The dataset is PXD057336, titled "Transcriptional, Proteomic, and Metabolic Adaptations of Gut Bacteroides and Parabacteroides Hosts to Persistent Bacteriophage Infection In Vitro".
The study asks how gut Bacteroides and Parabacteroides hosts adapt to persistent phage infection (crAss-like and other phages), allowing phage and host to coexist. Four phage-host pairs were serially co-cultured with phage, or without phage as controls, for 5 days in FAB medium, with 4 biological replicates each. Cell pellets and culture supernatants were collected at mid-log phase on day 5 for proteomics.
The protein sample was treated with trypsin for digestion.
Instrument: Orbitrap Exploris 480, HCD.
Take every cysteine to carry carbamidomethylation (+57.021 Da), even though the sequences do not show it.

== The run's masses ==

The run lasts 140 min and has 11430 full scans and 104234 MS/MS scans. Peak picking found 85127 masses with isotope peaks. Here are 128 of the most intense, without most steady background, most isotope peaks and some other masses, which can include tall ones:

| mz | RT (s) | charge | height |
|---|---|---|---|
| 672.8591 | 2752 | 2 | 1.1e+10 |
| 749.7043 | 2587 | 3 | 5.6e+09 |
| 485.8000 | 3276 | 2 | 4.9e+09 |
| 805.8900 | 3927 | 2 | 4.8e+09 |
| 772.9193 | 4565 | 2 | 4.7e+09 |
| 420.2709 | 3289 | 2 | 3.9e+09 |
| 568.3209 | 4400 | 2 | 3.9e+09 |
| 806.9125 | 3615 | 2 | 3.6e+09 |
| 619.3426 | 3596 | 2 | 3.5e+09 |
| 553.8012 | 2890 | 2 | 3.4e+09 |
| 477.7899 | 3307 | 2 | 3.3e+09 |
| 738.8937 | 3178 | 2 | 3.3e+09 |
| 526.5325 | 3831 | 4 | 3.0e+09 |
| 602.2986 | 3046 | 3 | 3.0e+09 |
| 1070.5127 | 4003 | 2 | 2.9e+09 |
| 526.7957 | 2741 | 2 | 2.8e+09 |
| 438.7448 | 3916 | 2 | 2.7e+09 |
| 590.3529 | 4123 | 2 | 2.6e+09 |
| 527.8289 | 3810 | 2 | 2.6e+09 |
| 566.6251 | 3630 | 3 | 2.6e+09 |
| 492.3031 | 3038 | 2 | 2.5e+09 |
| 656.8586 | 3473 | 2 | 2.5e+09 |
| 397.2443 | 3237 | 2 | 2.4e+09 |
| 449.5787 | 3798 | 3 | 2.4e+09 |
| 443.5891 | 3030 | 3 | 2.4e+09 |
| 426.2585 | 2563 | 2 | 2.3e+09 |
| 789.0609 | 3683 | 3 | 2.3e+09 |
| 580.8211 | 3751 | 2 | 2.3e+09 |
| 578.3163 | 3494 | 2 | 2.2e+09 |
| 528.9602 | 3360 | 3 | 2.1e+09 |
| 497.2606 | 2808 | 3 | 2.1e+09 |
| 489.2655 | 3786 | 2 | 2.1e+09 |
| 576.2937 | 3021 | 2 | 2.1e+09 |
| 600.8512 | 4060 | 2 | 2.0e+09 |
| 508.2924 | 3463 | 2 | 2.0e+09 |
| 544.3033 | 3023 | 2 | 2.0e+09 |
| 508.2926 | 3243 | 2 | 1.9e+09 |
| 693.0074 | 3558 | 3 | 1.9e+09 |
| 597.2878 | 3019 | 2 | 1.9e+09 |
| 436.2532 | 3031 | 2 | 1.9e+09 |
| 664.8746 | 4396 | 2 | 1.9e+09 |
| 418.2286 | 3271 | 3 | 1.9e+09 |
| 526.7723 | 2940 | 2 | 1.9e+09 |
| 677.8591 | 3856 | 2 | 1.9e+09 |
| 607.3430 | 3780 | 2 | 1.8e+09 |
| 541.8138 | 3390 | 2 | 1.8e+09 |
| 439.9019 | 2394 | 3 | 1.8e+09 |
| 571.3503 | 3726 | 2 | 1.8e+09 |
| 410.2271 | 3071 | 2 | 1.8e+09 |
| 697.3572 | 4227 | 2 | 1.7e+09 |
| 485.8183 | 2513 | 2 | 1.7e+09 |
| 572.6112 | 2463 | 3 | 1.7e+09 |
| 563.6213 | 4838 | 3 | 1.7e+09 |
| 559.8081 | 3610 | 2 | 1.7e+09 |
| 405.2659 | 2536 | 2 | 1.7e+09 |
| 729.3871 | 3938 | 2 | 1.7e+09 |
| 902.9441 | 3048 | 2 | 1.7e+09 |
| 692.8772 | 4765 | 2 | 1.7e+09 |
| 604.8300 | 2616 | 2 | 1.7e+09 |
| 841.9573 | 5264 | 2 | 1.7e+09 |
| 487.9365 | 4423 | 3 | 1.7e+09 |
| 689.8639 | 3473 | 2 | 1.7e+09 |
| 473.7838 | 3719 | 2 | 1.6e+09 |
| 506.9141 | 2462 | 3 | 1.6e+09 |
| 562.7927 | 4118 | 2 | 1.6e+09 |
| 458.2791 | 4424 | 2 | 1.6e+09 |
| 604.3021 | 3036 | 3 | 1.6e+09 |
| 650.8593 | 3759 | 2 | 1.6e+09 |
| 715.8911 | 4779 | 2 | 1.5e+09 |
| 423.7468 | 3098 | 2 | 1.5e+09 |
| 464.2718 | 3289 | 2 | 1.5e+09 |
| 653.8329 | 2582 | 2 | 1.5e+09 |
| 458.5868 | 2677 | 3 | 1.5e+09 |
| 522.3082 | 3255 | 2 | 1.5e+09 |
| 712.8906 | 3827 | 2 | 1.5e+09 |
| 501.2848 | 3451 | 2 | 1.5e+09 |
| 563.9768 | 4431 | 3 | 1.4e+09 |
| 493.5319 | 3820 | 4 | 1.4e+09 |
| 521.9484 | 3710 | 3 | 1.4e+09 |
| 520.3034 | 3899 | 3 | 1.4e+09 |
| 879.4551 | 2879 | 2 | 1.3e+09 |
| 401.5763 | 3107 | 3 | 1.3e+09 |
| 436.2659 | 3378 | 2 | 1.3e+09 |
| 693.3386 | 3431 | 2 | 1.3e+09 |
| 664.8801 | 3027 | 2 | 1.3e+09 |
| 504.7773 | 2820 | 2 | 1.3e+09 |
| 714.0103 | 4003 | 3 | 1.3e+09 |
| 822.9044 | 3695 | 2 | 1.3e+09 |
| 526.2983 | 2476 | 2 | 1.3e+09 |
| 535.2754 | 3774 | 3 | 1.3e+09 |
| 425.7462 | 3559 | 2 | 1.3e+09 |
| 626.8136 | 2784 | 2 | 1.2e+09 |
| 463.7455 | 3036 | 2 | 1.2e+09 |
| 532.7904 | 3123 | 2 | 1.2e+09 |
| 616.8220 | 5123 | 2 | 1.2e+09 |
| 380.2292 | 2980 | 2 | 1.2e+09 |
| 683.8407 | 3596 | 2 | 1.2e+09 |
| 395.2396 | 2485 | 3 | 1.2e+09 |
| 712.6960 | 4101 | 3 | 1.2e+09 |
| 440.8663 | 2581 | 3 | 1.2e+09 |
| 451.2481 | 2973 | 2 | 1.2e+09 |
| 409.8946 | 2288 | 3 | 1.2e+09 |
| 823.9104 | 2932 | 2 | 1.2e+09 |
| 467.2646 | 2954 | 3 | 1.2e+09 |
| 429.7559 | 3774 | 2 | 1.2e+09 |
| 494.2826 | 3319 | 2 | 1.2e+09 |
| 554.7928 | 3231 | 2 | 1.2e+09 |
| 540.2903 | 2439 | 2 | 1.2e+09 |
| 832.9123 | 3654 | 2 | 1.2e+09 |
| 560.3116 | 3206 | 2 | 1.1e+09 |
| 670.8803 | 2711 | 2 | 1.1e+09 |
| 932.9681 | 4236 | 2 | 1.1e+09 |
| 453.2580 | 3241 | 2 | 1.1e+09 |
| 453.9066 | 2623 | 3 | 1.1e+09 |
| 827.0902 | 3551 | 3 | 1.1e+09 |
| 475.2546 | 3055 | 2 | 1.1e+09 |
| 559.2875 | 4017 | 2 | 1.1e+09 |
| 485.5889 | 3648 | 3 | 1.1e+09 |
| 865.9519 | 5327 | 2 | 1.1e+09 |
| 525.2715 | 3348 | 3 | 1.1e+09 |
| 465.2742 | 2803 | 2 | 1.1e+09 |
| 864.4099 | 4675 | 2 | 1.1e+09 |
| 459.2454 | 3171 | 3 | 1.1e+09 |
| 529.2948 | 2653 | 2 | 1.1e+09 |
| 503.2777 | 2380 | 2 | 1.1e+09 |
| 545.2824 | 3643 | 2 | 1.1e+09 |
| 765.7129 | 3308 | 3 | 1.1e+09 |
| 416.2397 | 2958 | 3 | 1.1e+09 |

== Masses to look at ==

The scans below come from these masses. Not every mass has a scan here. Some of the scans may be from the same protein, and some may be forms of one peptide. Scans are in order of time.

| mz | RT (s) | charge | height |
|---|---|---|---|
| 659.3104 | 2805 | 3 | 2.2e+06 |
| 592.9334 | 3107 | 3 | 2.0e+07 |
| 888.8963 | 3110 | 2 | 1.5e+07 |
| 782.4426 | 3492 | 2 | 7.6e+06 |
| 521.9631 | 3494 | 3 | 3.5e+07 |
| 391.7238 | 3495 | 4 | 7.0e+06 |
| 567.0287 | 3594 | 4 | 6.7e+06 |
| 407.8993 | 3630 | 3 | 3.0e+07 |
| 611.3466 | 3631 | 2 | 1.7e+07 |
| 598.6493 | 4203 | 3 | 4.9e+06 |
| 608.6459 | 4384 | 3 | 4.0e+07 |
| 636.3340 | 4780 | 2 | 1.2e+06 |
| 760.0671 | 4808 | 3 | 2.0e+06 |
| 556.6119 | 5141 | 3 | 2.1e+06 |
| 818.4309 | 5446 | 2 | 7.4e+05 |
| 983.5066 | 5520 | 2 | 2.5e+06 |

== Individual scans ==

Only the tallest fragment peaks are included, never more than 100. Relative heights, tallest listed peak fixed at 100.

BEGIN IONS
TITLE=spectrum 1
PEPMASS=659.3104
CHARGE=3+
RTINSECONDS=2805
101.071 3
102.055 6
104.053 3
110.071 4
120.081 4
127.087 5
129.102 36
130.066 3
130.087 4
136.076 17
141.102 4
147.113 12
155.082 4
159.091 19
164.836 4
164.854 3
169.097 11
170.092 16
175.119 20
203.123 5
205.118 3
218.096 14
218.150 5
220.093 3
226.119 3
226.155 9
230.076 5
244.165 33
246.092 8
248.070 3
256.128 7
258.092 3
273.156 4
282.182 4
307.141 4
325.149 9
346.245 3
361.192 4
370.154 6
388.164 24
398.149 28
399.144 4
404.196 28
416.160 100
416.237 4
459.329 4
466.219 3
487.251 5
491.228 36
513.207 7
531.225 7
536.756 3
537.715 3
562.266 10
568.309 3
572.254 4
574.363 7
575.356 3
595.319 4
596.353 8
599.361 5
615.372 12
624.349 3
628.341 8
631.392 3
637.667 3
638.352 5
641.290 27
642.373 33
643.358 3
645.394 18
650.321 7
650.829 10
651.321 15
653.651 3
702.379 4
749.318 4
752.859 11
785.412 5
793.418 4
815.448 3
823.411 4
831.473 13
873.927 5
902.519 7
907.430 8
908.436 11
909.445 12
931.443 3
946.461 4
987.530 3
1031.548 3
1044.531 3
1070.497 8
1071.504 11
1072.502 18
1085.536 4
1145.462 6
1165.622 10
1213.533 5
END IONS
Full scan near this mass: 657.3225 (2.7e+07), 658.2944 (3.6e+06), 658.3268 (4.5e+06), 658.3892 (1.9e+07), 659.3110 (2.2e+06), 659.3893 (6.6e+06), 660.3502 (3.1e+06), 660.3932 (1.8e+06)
Sequence: NDNKPCSEEAWADLKAK
Estimated probability: 90%
Peak annotations: 102.055 -> imm(E), 129.102 -> y1-H2O, 130.087 -> y1-NH3, 147.113 -> y1, 159.091 -> imm(W), 218.150 -> y2, 230.076 -> b2, 346.245 -> y3, 416.237 -> y7^2+, 459.329 -> y4, 537.715 -> b9^2+, 574.363 -> y5, 645.394 -> y6, 752.859 -> y13^2+, 831.473 -> y7, 873.927 -> y15^2+, 902.519 -> y8, 931.443 -> y16^2+, 1031.548 -> y9, 1145.462 -> b10

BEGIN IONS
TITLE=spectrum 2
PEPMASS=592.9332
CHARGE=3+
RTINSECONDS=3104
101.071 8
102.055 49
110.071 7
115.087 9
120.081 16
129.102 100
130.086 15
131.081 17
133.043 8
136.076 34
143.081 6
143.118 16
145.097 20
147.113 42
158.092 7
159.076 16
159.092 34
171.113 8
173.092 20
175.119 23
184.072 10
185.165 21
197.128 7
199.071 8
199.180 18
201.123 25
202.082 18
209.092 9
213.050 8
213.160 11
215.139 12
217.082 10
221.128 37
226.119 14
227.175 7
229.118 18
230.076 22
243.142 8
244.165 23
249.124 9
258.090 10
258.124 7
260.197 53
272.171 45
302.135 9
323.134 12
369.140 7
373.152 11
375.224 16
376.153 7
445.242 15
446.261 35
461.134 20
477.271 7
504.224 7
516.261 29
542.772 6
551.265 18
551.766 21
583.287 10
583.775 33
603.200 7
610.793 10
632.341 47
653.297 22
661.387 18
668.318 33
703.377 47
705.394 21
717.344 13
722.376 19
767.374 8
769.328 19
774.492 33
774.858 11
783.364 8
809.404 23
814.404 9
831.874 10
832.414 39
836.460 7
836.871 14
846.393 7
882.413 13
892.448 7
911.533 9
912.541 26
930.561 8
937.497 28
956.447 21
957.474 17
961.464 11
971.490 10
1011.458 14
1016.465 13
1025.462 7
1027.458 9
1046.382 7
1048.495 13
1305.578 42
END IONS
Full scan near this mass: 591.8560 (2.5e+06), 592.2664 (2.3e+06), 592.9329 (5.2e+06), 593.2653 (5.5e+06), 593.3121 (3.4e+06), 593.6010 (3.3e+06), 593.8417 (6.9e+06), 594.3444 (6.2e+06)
Compared with scan 1, the neutral mass is about 199.13 Da lighter. Shared peaks include that scan's b2 and y1. Shifted by that mass: that scan's y4 to 260.197 (y2 here), y5 to 375.224 (y3 here), y6 to 446.261 (y4 here), y7 to 632.341 (y5 here), y8 to 703.377 (y6 here).
Sequence: NDNKPCSEEAWADLK
Estimated probability: 99%
Peak annotations: 102.055 -> imm(E), 129.102 -> y1-H2O, 130.086 -> y1-NH3, 133.043 -> imm(C(cam)), 147.113 -> y1, 159.092 -> imm(W), 202.082 -> a2, 213.050 -> b2-NH3, 230.076 -> b2, 260.197 -> y2, 373.152 -> int WAD, 375.224 -> y3, 446.261 -> y4, 632.341 -> y5, 653.297 -> y11^2+, 703.377 -> y6, 717.344 -> y12^2+, 814.404 -> y7-H2O, 831.874 -> y14^2+, 832.414 -> y7, 961.464 -> y8, 1048.495 -> y9, 1305.578 -> y11

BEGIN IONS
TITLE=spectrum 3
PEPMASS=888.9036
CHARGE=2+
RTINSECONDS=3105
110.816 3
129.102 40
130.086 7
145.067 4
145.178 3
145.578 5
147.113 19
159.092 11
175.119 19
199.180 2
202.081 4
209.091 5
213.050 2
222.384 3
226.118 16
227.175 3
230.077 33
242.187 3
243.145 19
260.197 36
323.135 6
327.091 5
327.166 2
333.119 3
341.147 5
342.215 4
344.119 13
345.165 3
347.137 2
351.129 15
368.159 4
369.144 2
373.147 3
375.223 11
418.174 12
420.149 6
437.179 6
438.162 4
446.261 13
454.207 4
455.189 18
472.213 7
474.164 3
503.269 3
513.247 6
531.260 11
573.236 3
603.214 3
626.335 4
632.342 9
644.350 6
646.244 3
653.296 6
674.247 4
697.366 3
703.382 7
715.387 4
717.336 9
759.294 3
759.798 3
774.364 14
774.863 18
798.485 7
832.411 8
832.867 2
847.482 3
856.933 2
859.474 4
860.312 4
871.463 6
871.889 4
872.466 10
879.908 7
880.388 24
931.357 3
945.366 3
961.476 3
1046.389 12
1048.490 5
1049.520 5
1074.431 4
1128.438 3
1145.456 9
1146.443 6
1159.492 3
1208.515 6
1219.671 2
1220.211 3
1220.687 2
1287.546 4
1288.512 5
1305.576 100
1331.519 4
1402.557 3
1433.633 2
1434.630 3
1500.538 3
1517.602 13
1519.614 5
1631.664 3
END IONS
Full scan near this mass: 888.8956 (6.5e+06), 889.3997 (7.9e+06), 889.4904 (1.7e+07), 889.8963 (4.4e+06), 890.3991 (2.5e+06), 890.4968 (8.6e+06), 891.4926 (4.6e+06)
Same neutral mass as scan 2, in a different charge state and at about the same time. The peaks in common include scan 2's y5, y6, y7, y8, y9, y11, y11^2+ and y12^2+.
Sequence: NDNKPCSEEAWADLK
Estimated probability: 90%
Peak annotations: 129.102 -> y1-H2O, 130.086 -> y1-NH3, 147.113 -> y1, 159.092 -> imm(W), 202.081 -> a2, 213.050 -> b2-NH3, 230.077 -> b2, 242.187 -> y2-H2O, 243.145 -> int NK, 260.197 -> y2, 327.091 -> b3-NH3, 344.119 -> b3, 375.223 -> y3, 446.261 -> y4, 454.207 -> b4-H2O, 455.189 -> b4-NH3, 472.213 -> b4, 474.164 -> int PCSE, 573.236 -> b10^2+, 632.342 -> y5, 653.296 -> y11^2+, 674.247 -> int PCSEEA, 703.382 -> y6, 717.336 -> y12^2+, 759.294 -> b13^2+, 759.798 -> b13^2+ M+1, 774.364 -> y13^2+, 774.863 -> y13^2+ M+1, 832.411 -> y7, 879.908 -> p-H2O^2+, 880.388 -> p-NH3^2+, 945.366 -> b8, 961.476 -> y8, 1048.490 -> y9, 1074.431 -> b9, 1128.438 -> b10-NH3, 1145.456 -> b10, 1208.515 -> y10, 1287.546 -> y11-H2O, 1305.576 -> y11, 1331.519 -> b11, 1402.557 -> b12, 1517.602 -> b13

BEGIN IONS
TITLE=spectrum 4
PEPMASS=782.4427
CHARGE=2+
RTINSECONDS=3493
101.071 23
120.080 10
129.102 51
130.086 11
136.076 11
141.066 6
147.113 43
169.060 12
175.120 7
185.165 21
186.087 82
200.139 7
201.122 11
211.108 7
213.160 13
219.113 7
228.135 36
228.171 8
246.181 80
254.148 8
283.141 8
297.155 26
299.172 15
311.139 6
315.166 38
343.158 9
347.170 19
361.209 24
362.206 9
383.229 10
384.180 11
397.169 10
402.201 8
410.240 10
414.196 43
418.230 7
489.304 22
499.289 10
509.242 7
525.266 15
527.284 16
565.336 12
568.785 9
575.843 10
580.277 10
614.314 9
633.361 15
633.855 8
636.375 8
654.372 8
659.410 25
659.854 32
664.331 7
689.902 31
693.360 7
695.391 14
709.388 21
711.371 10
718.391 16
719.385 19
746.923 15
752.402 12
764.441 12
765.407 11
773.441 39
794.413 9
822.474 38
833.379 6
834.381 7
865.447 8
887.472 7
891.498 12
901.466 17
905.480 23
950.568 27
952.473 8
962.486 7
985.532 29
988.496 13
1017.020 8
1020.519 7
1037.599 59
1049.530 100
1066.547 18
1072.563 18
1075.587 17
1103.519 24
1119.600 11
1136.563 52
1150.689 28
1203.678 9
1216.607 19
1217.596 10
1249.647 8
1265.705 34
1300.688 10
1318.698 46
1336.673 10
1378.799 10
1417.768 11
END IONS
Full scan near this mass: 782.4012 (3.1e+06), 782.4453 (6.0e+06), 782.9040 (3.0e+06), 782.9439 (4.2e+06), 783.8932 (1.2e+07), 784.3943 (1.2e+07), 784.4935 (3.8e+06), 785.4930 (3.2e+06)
Sequence: ANLDLSKYGIKDVK
Estimated probability: 99%
Peak annotations: 129.102 -> y1-H2O, 130.086 -> y1-NH3, 136.076 -> imm(Y), 147.113 -> y1, 169.060 -> b2-NH3, 186.087 -> b2, 200.139 -> int NL-CO, 201.122 -> int LS, 228.135 -> int NL, 228.171 -> y2-H2O, 246.181 -> y2, 299.172 -> b3, 361.209 -> y3, 397.169 -> b4-NH3, 414.196 -> b4, 489.304 -> y4, 499.289 -> a5, 527.284 -> b5, 575.843 -> y10^2+, 614.314 -> b6, 633.361 -> y11^2+, 659.410 -> y6, 659.854 -> b12^2+, 689.902 -> y12^2+, 709.388 -> b13^2+, 746.923 -> y13^2+, 773.441 -> p-H2O^2+, 822.474 -> y7, 887.472 -> b8-H2O, 905.480 -> b8, 950.568 -> y8, 962.486 -> b9, 1037.599 -> y9, 1075.587 -> b10, 1150.689 -> y10, 1203.678 -> b11, 1265.705 -> y11, 1300.688 -> b12-H2O, 1318.698 -> b12, 1378.799 -> y12, 1417.768 -> b13

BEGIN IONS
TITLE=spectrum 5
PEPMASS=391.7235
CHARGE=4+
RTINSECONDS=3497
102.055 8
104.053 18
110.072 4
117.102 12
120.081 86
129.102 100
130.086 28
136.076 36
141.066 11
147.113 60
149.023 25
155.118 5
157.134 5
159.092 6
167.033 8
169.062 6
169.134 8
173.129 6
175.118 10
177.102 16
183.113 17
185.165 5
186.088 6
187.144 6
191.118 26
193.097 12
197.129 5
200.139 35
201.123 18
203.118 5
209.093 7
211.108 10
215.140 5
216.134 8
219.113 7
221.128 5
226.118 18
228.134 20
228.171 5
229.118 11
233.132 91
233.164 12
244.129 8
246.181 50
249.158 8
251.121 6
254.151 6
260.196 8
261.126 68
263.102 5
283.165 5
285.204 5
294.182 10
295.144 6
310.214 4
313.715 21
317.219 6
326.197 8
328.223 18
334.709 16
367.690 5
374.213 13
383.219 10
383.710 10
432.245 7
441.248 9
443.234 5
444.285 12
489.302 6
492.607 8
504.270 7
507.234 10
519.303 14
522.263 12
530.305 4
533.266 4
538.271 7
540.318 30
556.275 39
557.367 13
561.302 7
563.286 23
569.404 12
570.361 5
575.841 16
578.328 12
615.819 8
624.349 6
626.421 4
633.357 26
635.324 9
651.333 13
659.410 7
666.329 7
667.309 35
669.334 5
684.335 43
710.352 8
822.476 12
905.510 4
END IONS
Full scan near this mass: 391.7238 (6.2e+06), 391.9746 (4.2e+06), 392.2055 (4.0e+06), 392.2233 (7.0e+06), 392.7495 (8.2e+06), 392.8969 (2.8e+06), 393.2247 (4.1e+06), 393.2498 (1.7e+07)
Same neutral mass as scan 4, in a different charge state and at about the same time. Recurring here: scan 4's b2, y1, y2, y4, y6, y7, y10^2+ and y11^2+.
Sequence: ANLDLSKYGIKDVK
Estimated probability: 99%
Peak annotations: 129.102 -> y1-H2O, 130.086 -> y1-NH3, 136.076 -> imm(Y), 147.113 -> y1, 169.062 -> b2-NH3, 186.088 -> b2, 228.171 -> y2-H2O, 246.181 -> y2, 489.302 -> y4, 519.303 -> y9^2+, 575.841 -> y10^2+, 624.349 -> y11-H2O^2+, 633.357 -> y11^2+, 651.333 -> b12-NH3^2+, 659.410 -> y6, 822.476 -> y7

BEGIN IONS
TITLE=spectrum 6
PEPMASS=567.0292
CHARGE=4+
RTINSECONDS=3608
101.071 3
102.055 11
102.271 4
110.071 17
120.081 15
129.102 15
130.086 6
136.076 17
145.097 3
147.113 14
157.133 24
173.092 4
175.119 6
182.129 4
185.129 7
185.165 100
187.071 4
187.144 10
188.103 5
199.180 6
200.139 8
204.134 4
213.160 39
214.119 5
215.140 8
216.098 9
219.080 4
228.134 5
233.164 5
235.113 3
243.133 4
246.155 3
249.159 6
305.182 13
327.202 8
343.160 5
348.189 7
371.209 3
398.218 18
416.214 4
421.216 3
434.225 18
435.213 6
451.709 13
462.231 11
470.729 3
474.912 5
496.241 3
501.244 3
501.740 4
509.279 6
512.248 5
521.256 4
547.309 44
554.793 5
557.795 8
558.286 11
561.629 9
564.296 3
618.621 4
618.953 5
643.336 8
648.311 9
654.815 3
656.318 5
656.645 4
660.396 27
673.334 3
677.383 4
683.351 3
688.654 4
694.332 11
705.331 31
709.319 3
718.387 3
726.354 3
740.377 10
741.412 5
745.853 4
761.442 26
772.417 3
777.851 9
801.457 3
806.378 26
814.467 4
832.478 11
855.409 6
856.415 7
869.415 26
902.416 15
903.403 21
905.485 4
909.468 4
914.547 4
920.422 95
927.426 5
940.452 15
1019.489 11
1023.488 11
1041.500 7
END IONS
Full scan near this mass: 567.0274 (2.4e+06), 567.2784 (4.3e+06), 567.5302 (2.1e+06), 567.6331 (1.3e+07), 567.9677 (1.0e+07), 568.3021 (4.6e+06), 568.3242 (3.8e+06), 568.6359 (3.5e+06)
Sequence: KMEMTGAKAYLVNTGWNGSGK, carrying a sodium ion in place of a proton (+21.982 Da) at an undetermined site
Estimated probability: 40%
Other contenders: none of these - 60%
Peak annotations: 129.102 -> y1-H2O, 130.086 -> y1-NH3, 136.076 -> imm(Y), 147.113 -> y1, 204.134 -> y2, 327.202 -> int LVN, 348.189 -> y4, 451.709 -> y9-H2O^2+, 462.231 -> y5, 501.244 -> y10-H2O^2+, 501.740 -> y10-NH3^2+, 648.311 -> y6, 673.334 -> b12^2+, 705.331 -> y7, 806.378 -> y8, 903.403 -> y9-NH3, 920.422 -> y9, 1019.489 -> y10

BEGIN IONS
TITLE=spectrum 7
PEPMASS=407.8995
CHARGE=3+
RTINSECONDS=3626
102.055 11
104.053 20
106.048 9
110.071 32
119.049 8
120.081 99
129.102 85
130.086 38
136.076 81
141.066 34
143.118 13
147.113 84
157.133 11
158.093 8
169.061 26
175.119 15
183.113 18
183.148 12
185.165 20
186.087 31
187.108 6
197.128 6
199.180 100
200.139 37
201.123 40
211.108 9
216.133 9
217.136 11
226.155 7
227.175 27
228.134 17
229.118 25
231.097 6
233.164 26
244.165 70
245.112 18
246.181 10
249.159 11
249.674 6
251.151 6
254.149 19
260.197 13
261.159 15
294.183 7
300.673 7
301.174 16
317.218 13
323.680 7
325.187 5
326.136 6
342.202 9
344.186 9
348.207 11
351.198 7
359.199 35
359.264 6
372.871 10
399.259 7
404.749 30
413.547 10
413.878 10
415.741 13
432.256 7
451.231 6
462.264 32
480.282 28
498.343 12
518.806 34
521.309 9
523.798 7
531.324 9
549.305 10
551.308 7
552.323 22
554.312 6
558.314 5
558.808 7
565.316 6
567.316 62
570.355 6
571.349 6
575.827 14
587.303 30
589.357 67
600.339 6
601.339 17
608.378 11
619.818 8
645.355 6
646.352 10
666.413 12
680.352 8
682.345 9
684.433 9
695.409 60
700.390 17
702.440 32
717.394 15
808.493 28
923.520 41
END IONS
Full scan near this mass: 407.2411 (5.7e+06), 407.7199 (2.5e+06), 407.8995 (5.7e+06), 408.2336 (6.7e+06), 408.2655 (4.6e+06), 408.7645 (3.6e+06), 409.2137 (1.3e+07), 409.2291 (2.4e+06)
Against scan 5, this peptide measures about 342.19 Da lighter. Recurring here: that scan's b2 and y1. Moved by the same mass, divided by the ion's charge: that scan's y6 to 317.218 (y3 here), y7 to 480.282 (y4 here), y9^2+ to 348.207 (y6^2+ here), y10^2+ to 404.749 (y7^2+ here), y11^2+ to 462.264 (y8^2+ here).
Sequence: ANLDLSKYGIK
Estimated probability: 99%
Peak annotations: 129.102 -> y1-H2O, 130.086 -> y1-NH3, 136.076 -> imm(Y), 147.113 -> y1, 158.093 -> a2, 169.061 -> b2-NH3, 186.087 -> b2, 260.197 -> y2, 317.218 -> y3, 342.202 -> int LDL, 348.207 -> y6^2+, 404.749 -> y7^2+, 462.264 -> y8^2+, 480.282 -> y4, 518.806 -> y9^2+, 567.316 -> y10-NH3^2+, 575.827 -> y10^2+, 608.378 -> y5, 695.409 -> y6, 808.493 -> y7, 923.520 -> y8

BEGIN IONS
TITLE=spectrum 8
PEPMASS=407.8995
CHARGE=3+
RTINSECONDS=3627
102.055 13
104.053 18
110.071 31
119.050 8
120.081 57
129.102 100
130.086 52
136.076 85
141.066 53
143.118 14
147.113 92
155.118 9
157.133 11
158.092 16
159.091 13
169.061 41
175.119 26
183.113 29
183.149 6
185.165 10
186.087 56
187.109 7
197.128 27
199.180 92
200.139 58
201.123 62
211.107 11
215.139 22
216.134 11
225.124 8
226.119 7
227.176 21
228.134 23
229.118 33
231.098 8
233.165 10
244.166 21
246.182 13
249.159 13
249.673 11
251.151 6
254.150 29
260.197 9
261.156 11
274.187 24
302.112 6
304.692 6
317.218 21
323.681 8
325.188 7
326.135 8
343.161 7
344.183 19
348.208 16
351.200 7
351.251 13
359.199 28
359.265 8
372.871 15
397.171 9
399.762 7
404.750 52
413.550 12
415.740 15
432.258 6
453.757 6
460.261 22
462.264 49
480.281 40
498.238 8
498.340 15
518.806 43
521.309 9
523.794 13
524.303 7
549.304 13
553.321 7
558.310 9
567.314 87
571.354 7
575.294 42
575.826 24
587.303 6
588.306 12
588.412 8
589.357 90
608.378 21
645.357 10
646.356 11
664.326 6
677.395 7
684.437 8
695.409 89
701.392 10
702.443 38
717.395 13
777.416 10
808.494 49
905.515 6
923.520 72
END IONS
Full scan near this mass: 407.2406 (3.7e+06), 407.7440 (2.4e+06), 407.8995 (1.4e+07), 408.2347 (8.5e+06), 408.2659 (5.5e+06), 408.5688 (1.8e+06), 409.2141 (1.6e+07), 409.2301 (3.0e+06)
Same precursor as scan 7 and at about the same time. Recurring here: scan 7's y6, y6^2+, y7, y7^2+, y8, y8^2+, y9^2+ and y10^2+.
Sequence: ANLDLSKYGIK
Estimated probability: 99%
Peak annotations: 129.102 -> y1-H2O, 130.086 -> y1-NH3, 136.076 -> imm(Y), 147.113 -> y1, 158.092 -> a2, 169.061 -> b2-NH3, 186.087 -> b2, 260.197 -> y2, 304.692 -> y5^2+, 317.218 -> y3, 343.161 -> int NLD, 348.208 -> y6^2+, 397.171 -> b4-NH3, 404.750 -> y7^2+, 462.264 -> y8^2+, 480.281 -> y4, 518.806 -> y9^2+, 567.314 -> y10-NH3^2+, 575.826 -> y10^2+, 608.378 -> y5, 677.395 -> y6-H2O, 695.409 -> y6, 808.494 -> y7, 905.515 -> y8-H2O, 923.520 -> y8

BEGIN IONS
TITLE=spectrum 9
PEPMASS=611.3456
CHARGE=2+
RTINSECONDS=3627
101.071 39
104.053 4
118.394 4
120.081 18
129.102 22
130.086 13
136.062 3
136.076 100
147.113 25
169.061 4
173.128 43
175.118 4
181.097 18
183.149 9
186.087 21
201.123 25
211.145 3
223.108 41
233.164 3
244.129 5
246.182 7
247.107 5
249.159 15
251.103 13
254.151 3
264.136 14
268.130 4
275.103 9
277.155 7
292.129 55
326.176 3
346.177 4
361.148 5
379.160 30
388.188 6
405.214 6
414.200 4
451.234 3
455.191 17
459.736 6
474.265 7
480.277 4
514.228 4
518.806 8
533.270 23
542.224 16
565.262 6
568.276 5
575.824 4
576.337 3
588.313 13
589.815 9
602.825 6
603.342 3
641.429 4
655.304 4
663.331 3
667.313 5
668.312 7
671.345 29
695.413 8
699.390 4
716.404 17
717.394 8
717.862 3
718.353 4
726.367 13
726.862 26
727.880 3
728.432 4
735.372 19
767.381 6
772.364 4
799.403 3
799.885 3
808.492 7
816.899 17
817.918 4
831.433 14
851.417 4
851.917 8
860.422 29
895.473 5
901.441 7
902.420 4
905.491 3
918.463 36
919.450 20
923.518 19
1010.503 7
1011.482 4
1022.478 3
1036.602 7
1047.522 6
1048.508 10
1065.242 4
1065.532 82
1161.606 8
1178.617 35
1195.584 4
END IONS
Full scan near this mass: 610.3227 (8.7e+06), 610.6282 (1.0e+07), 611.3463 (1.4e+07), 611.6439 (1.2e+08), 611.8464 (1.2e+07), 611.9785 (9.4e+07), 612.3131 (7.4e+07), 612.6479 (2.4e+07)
The same neutral mass as scan 7, in a different charge state and at about the same time. Shared peaks include that scan's b2, y1, y4, y6, y7, y8, y9^2+ and y10^2+.
Sequence: ANLDLSKYGIK
Estimated probability: 99%
Peak annotations: 129.102 -> y1-H2O, 130.086 -> y1-NH3, 136.076 -> imm(Y), 147.113 -> y1, 169.061 -> b2-NH3, 186.087 -> b2, 414.200 -> b4, 480.277 -> y4, 518.806 -> y9^2+, 575.824 -> y10^2+, 602.825 -> p-NH3^2+, 695.413 -> y6, 808.492 -> y7, 923.518 -> y8, 1036.602 -> y9
Probable co-eluting peptide: ISYQYIFSDKNNNVK, 3+, precursor 611.64. Ions: 201.123 -> b2, 246.182 -> y2, 474.265 -> y4, 588.313 -> y5, 655.304 -> b5, 716.404 -> y6, 831.433 -> y7, 918.463 -> y8, 1065.532 -> y9, 1178.617 -> y10

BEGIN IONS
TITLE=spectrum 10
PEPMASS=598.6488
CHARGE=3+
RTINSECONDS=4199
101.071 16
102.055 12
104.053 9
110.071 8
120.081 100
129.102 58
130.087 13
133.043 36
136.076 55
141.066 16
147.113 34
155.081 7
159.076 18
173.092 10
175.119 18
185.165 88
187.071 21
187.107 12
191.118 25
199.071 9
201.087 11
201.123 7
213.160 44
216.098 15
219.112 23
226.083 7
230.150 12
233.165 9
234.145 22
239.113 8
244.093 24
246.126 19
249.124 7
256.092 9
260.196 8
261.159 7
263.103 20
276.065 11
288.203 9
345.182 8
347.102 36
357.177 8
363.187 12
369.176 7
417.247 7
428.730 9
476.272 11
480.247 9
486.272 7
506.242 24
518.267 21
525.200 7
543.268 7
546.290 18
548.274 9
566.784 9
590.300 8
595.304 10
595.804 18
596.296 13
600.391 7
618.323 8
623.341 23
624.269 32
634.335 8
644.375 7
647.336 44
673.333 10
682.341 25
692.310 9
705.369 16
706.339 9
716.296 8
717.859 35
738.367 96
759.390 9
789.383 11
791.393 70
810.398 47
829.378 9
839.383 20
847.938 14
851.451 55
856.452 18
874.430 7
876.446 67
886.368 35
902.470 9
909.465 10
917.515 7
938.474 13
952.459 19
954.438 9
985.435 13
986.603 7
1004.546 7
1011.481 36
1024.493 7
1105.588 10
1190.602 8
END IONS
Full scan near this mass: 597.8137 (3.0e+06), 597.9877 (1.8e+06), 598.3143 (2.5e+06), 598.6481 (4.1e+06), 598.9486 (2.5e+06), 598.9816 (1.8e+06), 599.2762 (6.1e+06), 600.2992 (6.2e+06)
Sequence: VLFAEETKPGLEGFEK
Estimated probability: 99%
Peak annotations: 102.055 -> imm(E), 120.081 -> imm(F), 129.102 -> y1-H2O, 130.087 -> y1-NH3, 147.113 -> y1, 185.165 -> a2, 213.160 -> b2, 357.177 -> int GLEG, 480.247 -> y4, 673.333 -> y12-H2O^2+, 682.341 -> y12^2+, 717.859 -> y13^2+, 791.393 -> y14^2+, 847.938 -> y15^2+, 876.446 -> y8, 1004.546 -> y9, 1105.588 -> y10

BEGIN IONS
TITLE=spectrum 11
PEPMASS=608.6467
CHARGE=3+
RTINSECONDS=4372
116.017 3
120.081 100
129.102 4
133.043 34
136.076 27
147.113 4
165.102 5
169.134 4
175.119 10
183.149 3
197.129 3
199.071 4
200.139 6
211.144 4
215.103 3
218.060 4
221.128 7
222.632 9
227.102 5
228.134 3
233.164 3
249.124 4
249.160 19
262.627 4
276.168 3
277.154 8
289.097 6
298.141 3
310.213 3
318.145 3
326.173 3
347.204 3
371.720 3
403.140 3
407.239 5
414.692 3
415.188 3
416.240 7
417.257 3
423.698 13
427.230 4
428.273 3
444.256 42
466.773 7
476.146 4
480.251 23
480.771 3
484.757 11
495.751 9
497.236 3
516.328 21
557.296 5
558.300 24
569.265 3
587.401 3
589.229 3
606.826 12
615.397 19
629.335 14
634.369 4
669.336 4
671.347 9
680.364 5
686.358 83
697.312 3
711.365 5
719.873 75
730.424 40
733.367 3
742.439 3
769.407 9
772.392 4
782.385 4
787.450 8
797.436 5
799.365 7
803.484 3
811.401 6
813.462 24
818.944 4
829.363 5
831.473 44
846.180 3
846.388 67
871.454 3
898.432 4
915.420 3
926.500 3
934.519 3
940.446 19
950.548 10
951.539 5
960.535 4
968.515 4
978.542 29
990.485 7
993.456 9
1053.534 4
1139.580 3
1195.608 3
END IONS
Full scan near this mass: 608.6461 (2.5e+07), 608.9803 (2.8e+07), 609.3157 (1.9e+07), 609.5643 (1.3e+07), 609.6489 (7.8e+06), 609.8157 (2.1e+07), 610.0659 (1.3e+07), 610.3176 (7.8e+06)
Sequence: RLFVVDTFCGANPATR
Estimated probability: 99%
Peak annotations: 120.081 -> imm(F), 133.043 -> imm(C(cam)), 165.102 -> y3-H2O^2+, 175.119 -> y1, 215.103 -> int VD, 218.060 -> int CG, 221.128 -> int TF-CO, 222.632 -> y4^2+, 249.124 -> int TF, 276.168 -> y2, 289.097 -> int CGA, 347.204 -> y3, 403.140 -> int CGAN, 414.692 -> y8-H2O^2+, 415.188 -> y8-NH3^2+, 416.240 -> b7^2+, 417.257 -> b3, 423.698 -> y8^2+, 427.230 -> y4-NH3, 444.256 -> y4, 480.771 -> b8-H2O^2+, 497.236 -> y9^2+, 516.328 -> b4, 558.300 -> y5, 587.401 -> a5, 615.397 -> b5, 629.335 -> y6, 669.336 -> y7-NH3, 686.358 -> y7, 730.424 -> b6, 813.462 -> b7-H2O, 829.363 -> y8-NH3, 831.473 -> b7, 846.388 -> y8, 950.548 -> a8, 960.535 -> b8-H2O, 978.542 -> b8, 993.456 -> y9
Probable co-eluting peptide: YLEMAEGYIK, 2+, precursor 608.80. Ions: 147.113 -> y1, 277.154 -> b2, 680.364 -> y6, 811.401 -> y7, 940.446 -> y8, 1053.534 -> y9

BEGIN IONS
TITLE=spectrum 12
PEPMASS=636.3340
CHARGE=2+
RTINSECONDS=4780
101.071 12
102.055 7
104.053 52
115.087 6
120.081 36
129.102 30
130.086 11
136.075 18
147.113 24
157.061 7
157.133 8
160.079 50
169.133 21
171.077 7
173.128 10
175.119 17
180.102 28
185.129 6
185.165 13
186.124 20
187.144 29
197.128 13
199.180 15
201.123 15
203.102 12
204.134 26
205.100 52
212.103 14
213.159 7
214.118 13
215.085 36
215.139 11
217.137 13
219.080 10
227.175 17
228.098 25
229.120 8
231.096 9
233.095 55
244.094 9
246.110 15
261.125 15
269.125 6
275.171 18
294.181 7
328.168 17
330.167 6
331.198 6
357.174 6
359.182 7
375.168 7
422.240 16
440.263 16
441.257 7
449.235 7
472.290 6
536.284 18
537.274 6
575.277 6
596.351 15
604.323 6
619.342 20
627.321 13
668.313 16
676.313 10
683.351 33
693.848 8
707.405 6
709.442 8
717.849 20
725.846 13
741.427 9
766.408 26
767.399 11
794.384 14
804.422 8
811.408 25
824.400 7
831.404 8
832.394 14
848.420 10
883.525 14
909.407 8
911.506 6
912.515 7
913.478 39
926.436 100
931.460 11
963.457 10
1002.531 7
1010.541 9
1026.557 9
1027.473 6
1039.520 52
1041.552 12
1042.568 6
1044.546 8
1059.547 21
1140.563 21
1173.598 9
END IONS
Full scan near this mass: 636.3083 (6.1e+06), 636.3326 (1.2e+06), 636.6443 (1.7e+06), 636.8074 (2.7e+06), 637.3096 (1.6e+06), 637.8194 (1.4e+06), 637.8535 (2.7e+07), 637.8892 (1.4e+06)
Sequence: SSAIFFGLSGTGK
Estimated probability: 99%
Peak annotations: 120.081 -> imm(F), 129.102 -> y1-H2O, 130.086 -> y1-NH3, 147.113 -> y1, 157.061 -> b2-H2O, 186.124 -> y2-H2O, 204.134 -> y2, 228.098 -> b3-H2O, 246.110 -> b3, 449.235 -> y5, 619.342 -> y7, 766.408 -> y8, 913.478 -> y9, 1026.557 -> y10
Probable co-eluting peptide: MTIDQFNFAGK, 2+, precursor 636.30. Ions: 233.095 -> b2, 275.171 -> y3, 422.240 -> y4, 536.284 -> y5, 683.351 -> y6, 811.408 -> y7, 926.436 -> y8, 1039.520 -> y9, 1140.563 -> y10

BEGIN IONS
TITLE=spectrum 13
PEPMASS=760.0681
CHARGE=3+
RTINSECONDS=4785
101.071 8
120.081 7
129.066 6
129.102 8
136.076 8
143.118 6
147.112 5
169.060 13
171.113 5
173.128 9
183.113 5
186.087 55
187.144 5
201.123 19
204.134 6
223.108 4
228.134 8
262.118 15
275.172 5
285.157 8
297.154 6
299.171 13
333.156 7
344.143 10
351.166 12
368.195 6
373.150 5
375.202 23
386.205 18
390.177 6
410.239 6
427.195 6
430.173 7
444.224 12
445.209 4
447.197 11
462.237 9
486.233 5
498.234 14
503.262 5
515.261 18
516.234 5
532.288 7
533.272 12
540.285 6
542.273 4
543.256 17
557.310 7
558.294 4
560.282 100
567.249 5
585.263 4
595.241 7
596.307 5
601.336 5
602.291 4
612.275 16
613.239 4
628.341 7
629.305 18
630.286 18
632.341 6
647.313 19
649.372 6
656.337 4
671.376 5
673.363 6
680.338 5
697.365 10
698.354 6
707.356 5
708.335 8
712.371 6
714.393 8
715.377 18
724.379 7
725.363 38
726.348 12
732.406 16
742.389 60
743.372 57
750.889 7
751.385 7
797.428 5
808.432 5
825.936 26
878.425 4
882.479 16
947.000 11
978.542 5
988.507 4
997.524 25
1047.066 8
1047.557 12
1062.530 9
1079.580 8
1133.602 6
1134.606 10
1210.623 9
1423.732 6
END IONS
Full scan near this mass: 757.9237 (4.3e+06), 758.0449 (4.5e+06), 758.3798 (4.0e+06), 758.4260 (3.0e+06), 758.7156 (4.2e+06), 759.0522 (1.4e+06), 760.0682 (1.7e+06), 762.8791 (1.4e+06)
Sequence: GQVTELGAVNVMTGIYTGRSPK
Estimated probability: 99%
Peak annotations: 101.071 -> imm(Q), 129.102 -> y1-H2O, 136.076 -> imm(Y), 147.112 -> y1, 169.060 -> b2-NH3, 186.087 -> b2, 228.134 -> int GAV, 285.157 -> b3, 368.195 -> b4-H2O, 386.205 -> b4, 628.341 -> b6, 712.371 -> y13^2+, 797.428 -> y15^2+, 808.432 -> y7, 825.936 -> y16^2+, 882.479 -> y17^2+, 947.000 -> y18^2+, 978.542 -> y9, 988.507 -> y19-H2O^2+, 997.524 -> y19^2+, 1047.066 -> y20^2+, 1079.580 -> y10, 1210.623 -> y11, 1423.732 -> y13

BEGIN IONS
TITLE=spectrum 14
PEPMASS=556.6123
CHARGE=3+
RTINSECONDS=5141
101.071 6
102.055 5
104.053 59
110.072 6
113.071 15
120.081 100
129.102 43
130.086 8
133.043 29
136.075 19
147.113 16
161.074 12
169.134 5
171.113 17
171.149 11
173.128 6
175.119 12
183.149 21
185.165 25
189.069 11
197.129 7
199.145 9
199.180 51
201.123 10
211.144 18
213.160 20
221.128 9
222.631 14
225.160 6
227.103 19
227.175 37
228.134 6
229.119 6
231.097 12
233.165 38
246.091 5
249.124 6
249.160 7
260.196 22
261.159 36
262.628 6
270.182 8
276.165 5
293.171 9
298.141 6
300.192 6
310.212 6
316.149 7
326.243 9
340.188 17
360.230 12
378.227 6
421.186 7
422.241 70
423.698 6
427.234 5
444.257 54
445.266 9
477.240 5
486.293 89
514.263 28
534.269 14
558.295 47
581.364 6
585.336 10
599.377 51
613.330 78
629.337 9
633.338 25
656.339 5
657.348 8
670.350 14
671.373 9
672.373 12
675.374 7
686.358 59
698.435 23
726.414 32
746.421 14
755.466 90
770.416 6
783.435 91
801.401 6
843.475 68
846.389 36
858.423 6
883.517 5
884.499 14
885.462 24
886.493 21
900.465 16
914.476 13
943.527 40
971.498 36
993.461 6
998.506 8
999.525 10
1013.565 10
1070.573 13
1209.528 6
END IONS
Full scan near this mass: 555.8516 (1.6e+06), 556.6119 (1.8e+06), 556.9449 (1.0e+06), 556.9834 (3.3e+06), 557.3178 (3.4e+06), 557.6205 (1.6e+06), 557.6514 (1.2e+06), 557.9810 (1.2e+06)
Compared with scan 11, this peptide measures about 156.10 Da lighter. The peaks in common include that scan's y4, y4^2+, y5, y6, y7, y8, y8^2+ and y9. Moved by the same mass: scan 11's b3 to 261.159 (b2 here), b4 to 360.230 (b3 here), b7 to 675.374 (b6 here).
Sequence: LFVVDTFCGANPATR
Estimated probability: 99%
Peak annotations: 120.081 -> imm(F), 133.043 -> imm(C(cam)), 175.119 -> y1, 222.631 -> y4^2+, 233.165 -> a2, 261.159 -> b2, 276.165 -> y2, 298.141 -> int VDT-H2O, 316.149 -> int VDT, 360.230 -> b3, 423.698 -> y8^2+, 427.234 -> y4-NH3, 444.257 -> y4, 558.295 -> y5, 629.337 -> y6, 675.374 -> b6, 686.358 -> y7, 846.389 -> y8, 993.461 -> y9, 1209.528 -> y11
Probable co-eluting peptide: LRDEVIGMGVLPEIK, 3+, precursor 556.98. Ions: 147.113 -> y1, 260.196 -> y2, 486.293 -> y4, 514.263 -> b4, 599.377 -> y5, 613.330 -> b5, 726.414 -> b6, 755.466 -> y7, 783.435 -> b7, 914.476 -> b8, 943.527 -> y9, 971.498 -> b9, 1070.573 -> b10

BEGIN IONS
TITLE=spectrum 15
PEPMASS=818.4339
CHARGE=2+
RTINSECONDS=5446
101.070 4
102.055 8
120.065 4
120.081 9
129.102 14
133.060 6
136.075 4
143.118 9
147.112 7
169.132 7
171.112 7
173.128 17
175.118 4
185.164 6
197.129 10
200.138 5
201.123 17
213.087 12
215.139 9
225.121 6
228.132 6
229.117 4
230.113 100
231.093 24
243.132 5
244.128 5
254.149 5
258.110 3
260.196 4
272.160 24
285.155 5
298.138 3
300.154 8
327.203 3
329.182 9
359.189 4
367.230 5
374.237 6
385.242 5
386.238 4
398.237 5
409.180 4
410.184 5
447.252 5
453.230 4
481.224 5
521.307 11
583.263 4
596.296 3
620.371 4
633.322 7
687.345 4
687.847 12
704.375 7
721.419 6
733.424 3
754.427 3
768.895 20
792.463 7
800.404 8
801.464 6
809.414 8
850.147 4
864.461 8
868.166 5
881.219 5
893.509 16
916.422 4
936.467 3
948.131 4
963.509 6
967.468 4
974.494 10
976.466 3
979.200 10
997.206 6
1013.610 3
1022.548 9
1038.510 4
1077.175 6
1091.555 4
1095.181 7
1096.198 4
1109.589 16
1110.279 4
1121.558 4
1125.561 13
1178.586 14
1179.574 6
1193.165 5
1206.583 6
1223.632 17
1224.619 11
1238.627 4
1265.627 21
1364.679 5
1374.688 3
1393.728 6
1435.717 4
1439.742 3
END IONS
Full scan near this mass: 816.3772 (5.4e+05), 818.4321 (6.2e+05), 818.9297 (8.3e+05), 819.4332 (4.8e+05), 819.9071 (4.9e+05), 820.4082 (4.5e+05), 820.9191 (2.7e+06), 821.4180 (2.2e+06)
Sequence: ELGLNSETATVFNLK
Estimated probability: 99%
Peak annotations: 102.055 -> a1, 120.081 -> imm(F), 129.102 -> y1-H2O, 147.112 -> y1, 215.139 -> a2, 225.121 -> b2-H2O, 243.132 -> b2, 260.196 -> y2, 272.160 -> a3, 285.155 -> int GLN, 300.154 -> b3, 374.237 -> y3, 398.237 -> int LGLN, 447.252 -> y8^2+, 521.307 -> y4, 596.296 -> b6-H2O, 620.371 -> y5, 721.419 -> y6, 792.463 -> y7, 809.414 -> p-H2O^2+, 893.509 -> y8, 1022.548 -> y9, 1091.555 -> y10-H2O, 1109.589 -> y10, 1206.583 -> y11-NH3, 1223.632 -> y11, 1393.728 -> y13

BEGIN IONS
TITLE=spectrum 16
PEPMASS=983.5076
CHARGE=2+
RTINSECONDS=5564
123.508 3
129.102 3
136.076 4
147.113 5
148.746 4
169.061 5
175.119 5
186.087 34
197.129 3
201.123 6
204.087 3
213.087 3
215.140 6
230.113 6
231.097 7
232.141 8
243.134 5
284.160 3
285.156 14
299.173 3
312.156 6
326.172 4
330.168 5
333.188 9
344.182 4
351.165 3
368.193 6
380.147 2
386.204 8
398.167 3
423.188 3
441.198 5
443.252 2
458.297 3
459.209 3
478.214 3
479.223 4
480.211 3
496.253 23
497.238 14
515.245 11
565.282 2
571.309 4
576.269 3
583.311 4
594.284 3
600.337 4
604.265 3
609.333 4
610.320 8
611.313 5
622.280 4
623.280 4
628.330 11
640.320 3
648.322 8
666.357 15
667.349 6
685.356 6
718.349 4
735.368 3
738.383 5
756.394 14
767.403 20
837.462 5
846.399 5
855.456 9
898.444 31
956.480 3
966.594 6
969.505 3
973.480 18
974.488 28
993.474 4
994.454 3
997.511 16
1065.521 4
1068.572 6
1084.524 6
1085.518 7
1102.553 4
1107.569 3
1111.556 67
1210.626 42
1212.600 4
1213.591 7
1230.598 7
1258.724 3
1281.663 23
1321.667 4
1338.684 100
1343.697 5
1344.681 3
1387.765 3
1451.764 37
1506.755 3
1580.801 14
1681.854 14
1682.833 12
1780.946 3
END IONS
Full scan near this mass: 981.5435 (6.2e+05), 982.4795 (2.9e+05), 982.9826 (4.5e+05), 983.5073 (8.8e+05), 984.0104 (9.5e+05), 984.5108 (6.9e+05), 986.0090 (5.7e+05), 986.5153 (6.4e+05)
Compared with scan 13, the neutral mass is about 312.18 Da lighter. Recurring here: scan 13's b2, b3, b4 and b6. Moved by the same mass: that scan's y7 to 496.253 (y4 here), y9 to 666.357 (y6 here), y10 to 767.403 (y7 here), y11 to 898.444 (y8 here), y13 to 1111.556 (y10 here).
Sequence: GQVTELGAVNVMTGIYTGR
Estimated probability: 99%
Peak annotations: 136.076 -> imm(Y), 169.061 -> b2-NH3, 175.119 -> y1, 186.087 -> b2, 201.123 -> int VT, 213.087 -> int TE-H2O, 231.097 -> int TE, 232.141 -> y2, 285.156 -> b3, 312.156 -> int VTE-H2O, 330.168 -> int VTE, 333.188 -> y3, 368.193 -> b4-H2O, 386.204 -> b4, 443.252 -> int VTEL, 479.223 -> y4-NH3, 496.253 -> y4, 497.238 -> b5-H2O, 515.245 -> b5, 600.337 -> a6, 609.333 -> y5, 610.320 -> b6-H2O, 628.330 -> b6, 666.357 -> y6, 667.349 -> b7-H2O, 685.356 -> b7, 738.383 -> b8-H2O, 756.394 -> b8, 767.403 -> y7, 855.456 -> b9, 898.444 -> y8, 969.505 -> b10, 974.488 -> p-H2O^2+, 997.511 -> y9, 1068.572 -> b11, 1111.556 -> y10, 1210.626 -> y11, 1281.663 -> y12, 1321.667 -> y13-NH3, 1338.684 -> y13, 1451.764 -> y14, 1580.801 -> y15, 1681.854 -> y16, 1780.946 -> y17
Probable co-eluting peptide: ELTDYLQQPLDGLSDEK, 2+, precursor 982.48. Ions: 147.113 -> y1, 243.134 -> b2, 344.182 -> b3, 459.209 -> b4, 478.214 -> y4, 648.322 -> y6, 973.480 -> y9

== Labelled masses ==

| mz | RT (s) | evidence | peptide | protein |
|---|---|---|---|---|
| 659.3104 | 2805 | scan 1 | NDNKPCSEEAWADLKAK | pckA |
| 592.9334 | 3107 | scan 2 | NDNKPCSEEAWADLK | pckA |
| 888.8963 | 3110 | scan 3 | NDNKPCSEEAWADLK | pckA |
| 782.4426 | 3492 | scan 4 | ANLDLSKYGIKDVK | pckA |
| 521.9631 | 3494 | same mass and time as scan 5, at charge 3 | ANLDLSKYGIKDVK | pckA |
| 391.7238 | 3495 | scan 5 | ANLDLSKYGIKDVK | pckA |
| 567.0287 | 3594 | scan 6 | KMEMTGAKAYLVNTGWNGSGK and a sodium ion in place of a proton (+21.982 Da), position not fixed by the fragments (only a guess) | a variant or close relative of pckA, if the peptide is right |
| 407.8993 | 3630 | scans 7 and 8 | ANLDLSKYGIK | pckA |
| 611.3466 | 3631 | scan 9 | ANLDLSKYGIK | pckA |
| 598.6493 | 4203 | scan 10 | VLFAEETKPGLEGFEK | pckA |
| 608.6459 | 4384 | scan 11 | RLFVVDTFCGANPATR | pckA |
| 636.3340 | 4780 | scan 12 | SSAIFFGLSGTGK | a variant or close relative of pckA |
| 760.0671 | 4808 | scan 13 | GQVTELGAVNVMTGIYTGRSPK | pckA |
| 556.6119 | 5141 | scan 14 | LFVVDTFCGANPATR | pckA |
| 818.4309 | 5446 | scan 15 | ELGLNSETATVFNLK | pckA |
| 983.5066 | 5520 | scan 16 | GQVTELGAVNVMTGIYTGR | pckA |

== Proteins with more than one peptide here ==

- Scans 1, 2, 3, 4, 5, 7, 8, 9, 10, 11, 12, 13, 14, 15 and 16: 11 peptides of Phosphoenolpyruvate carboxykinase (ATP) (pckA, A0A6N2V4I3, Bacteroides intestinalis) or of its close relatives. Scan 6 may belong here too.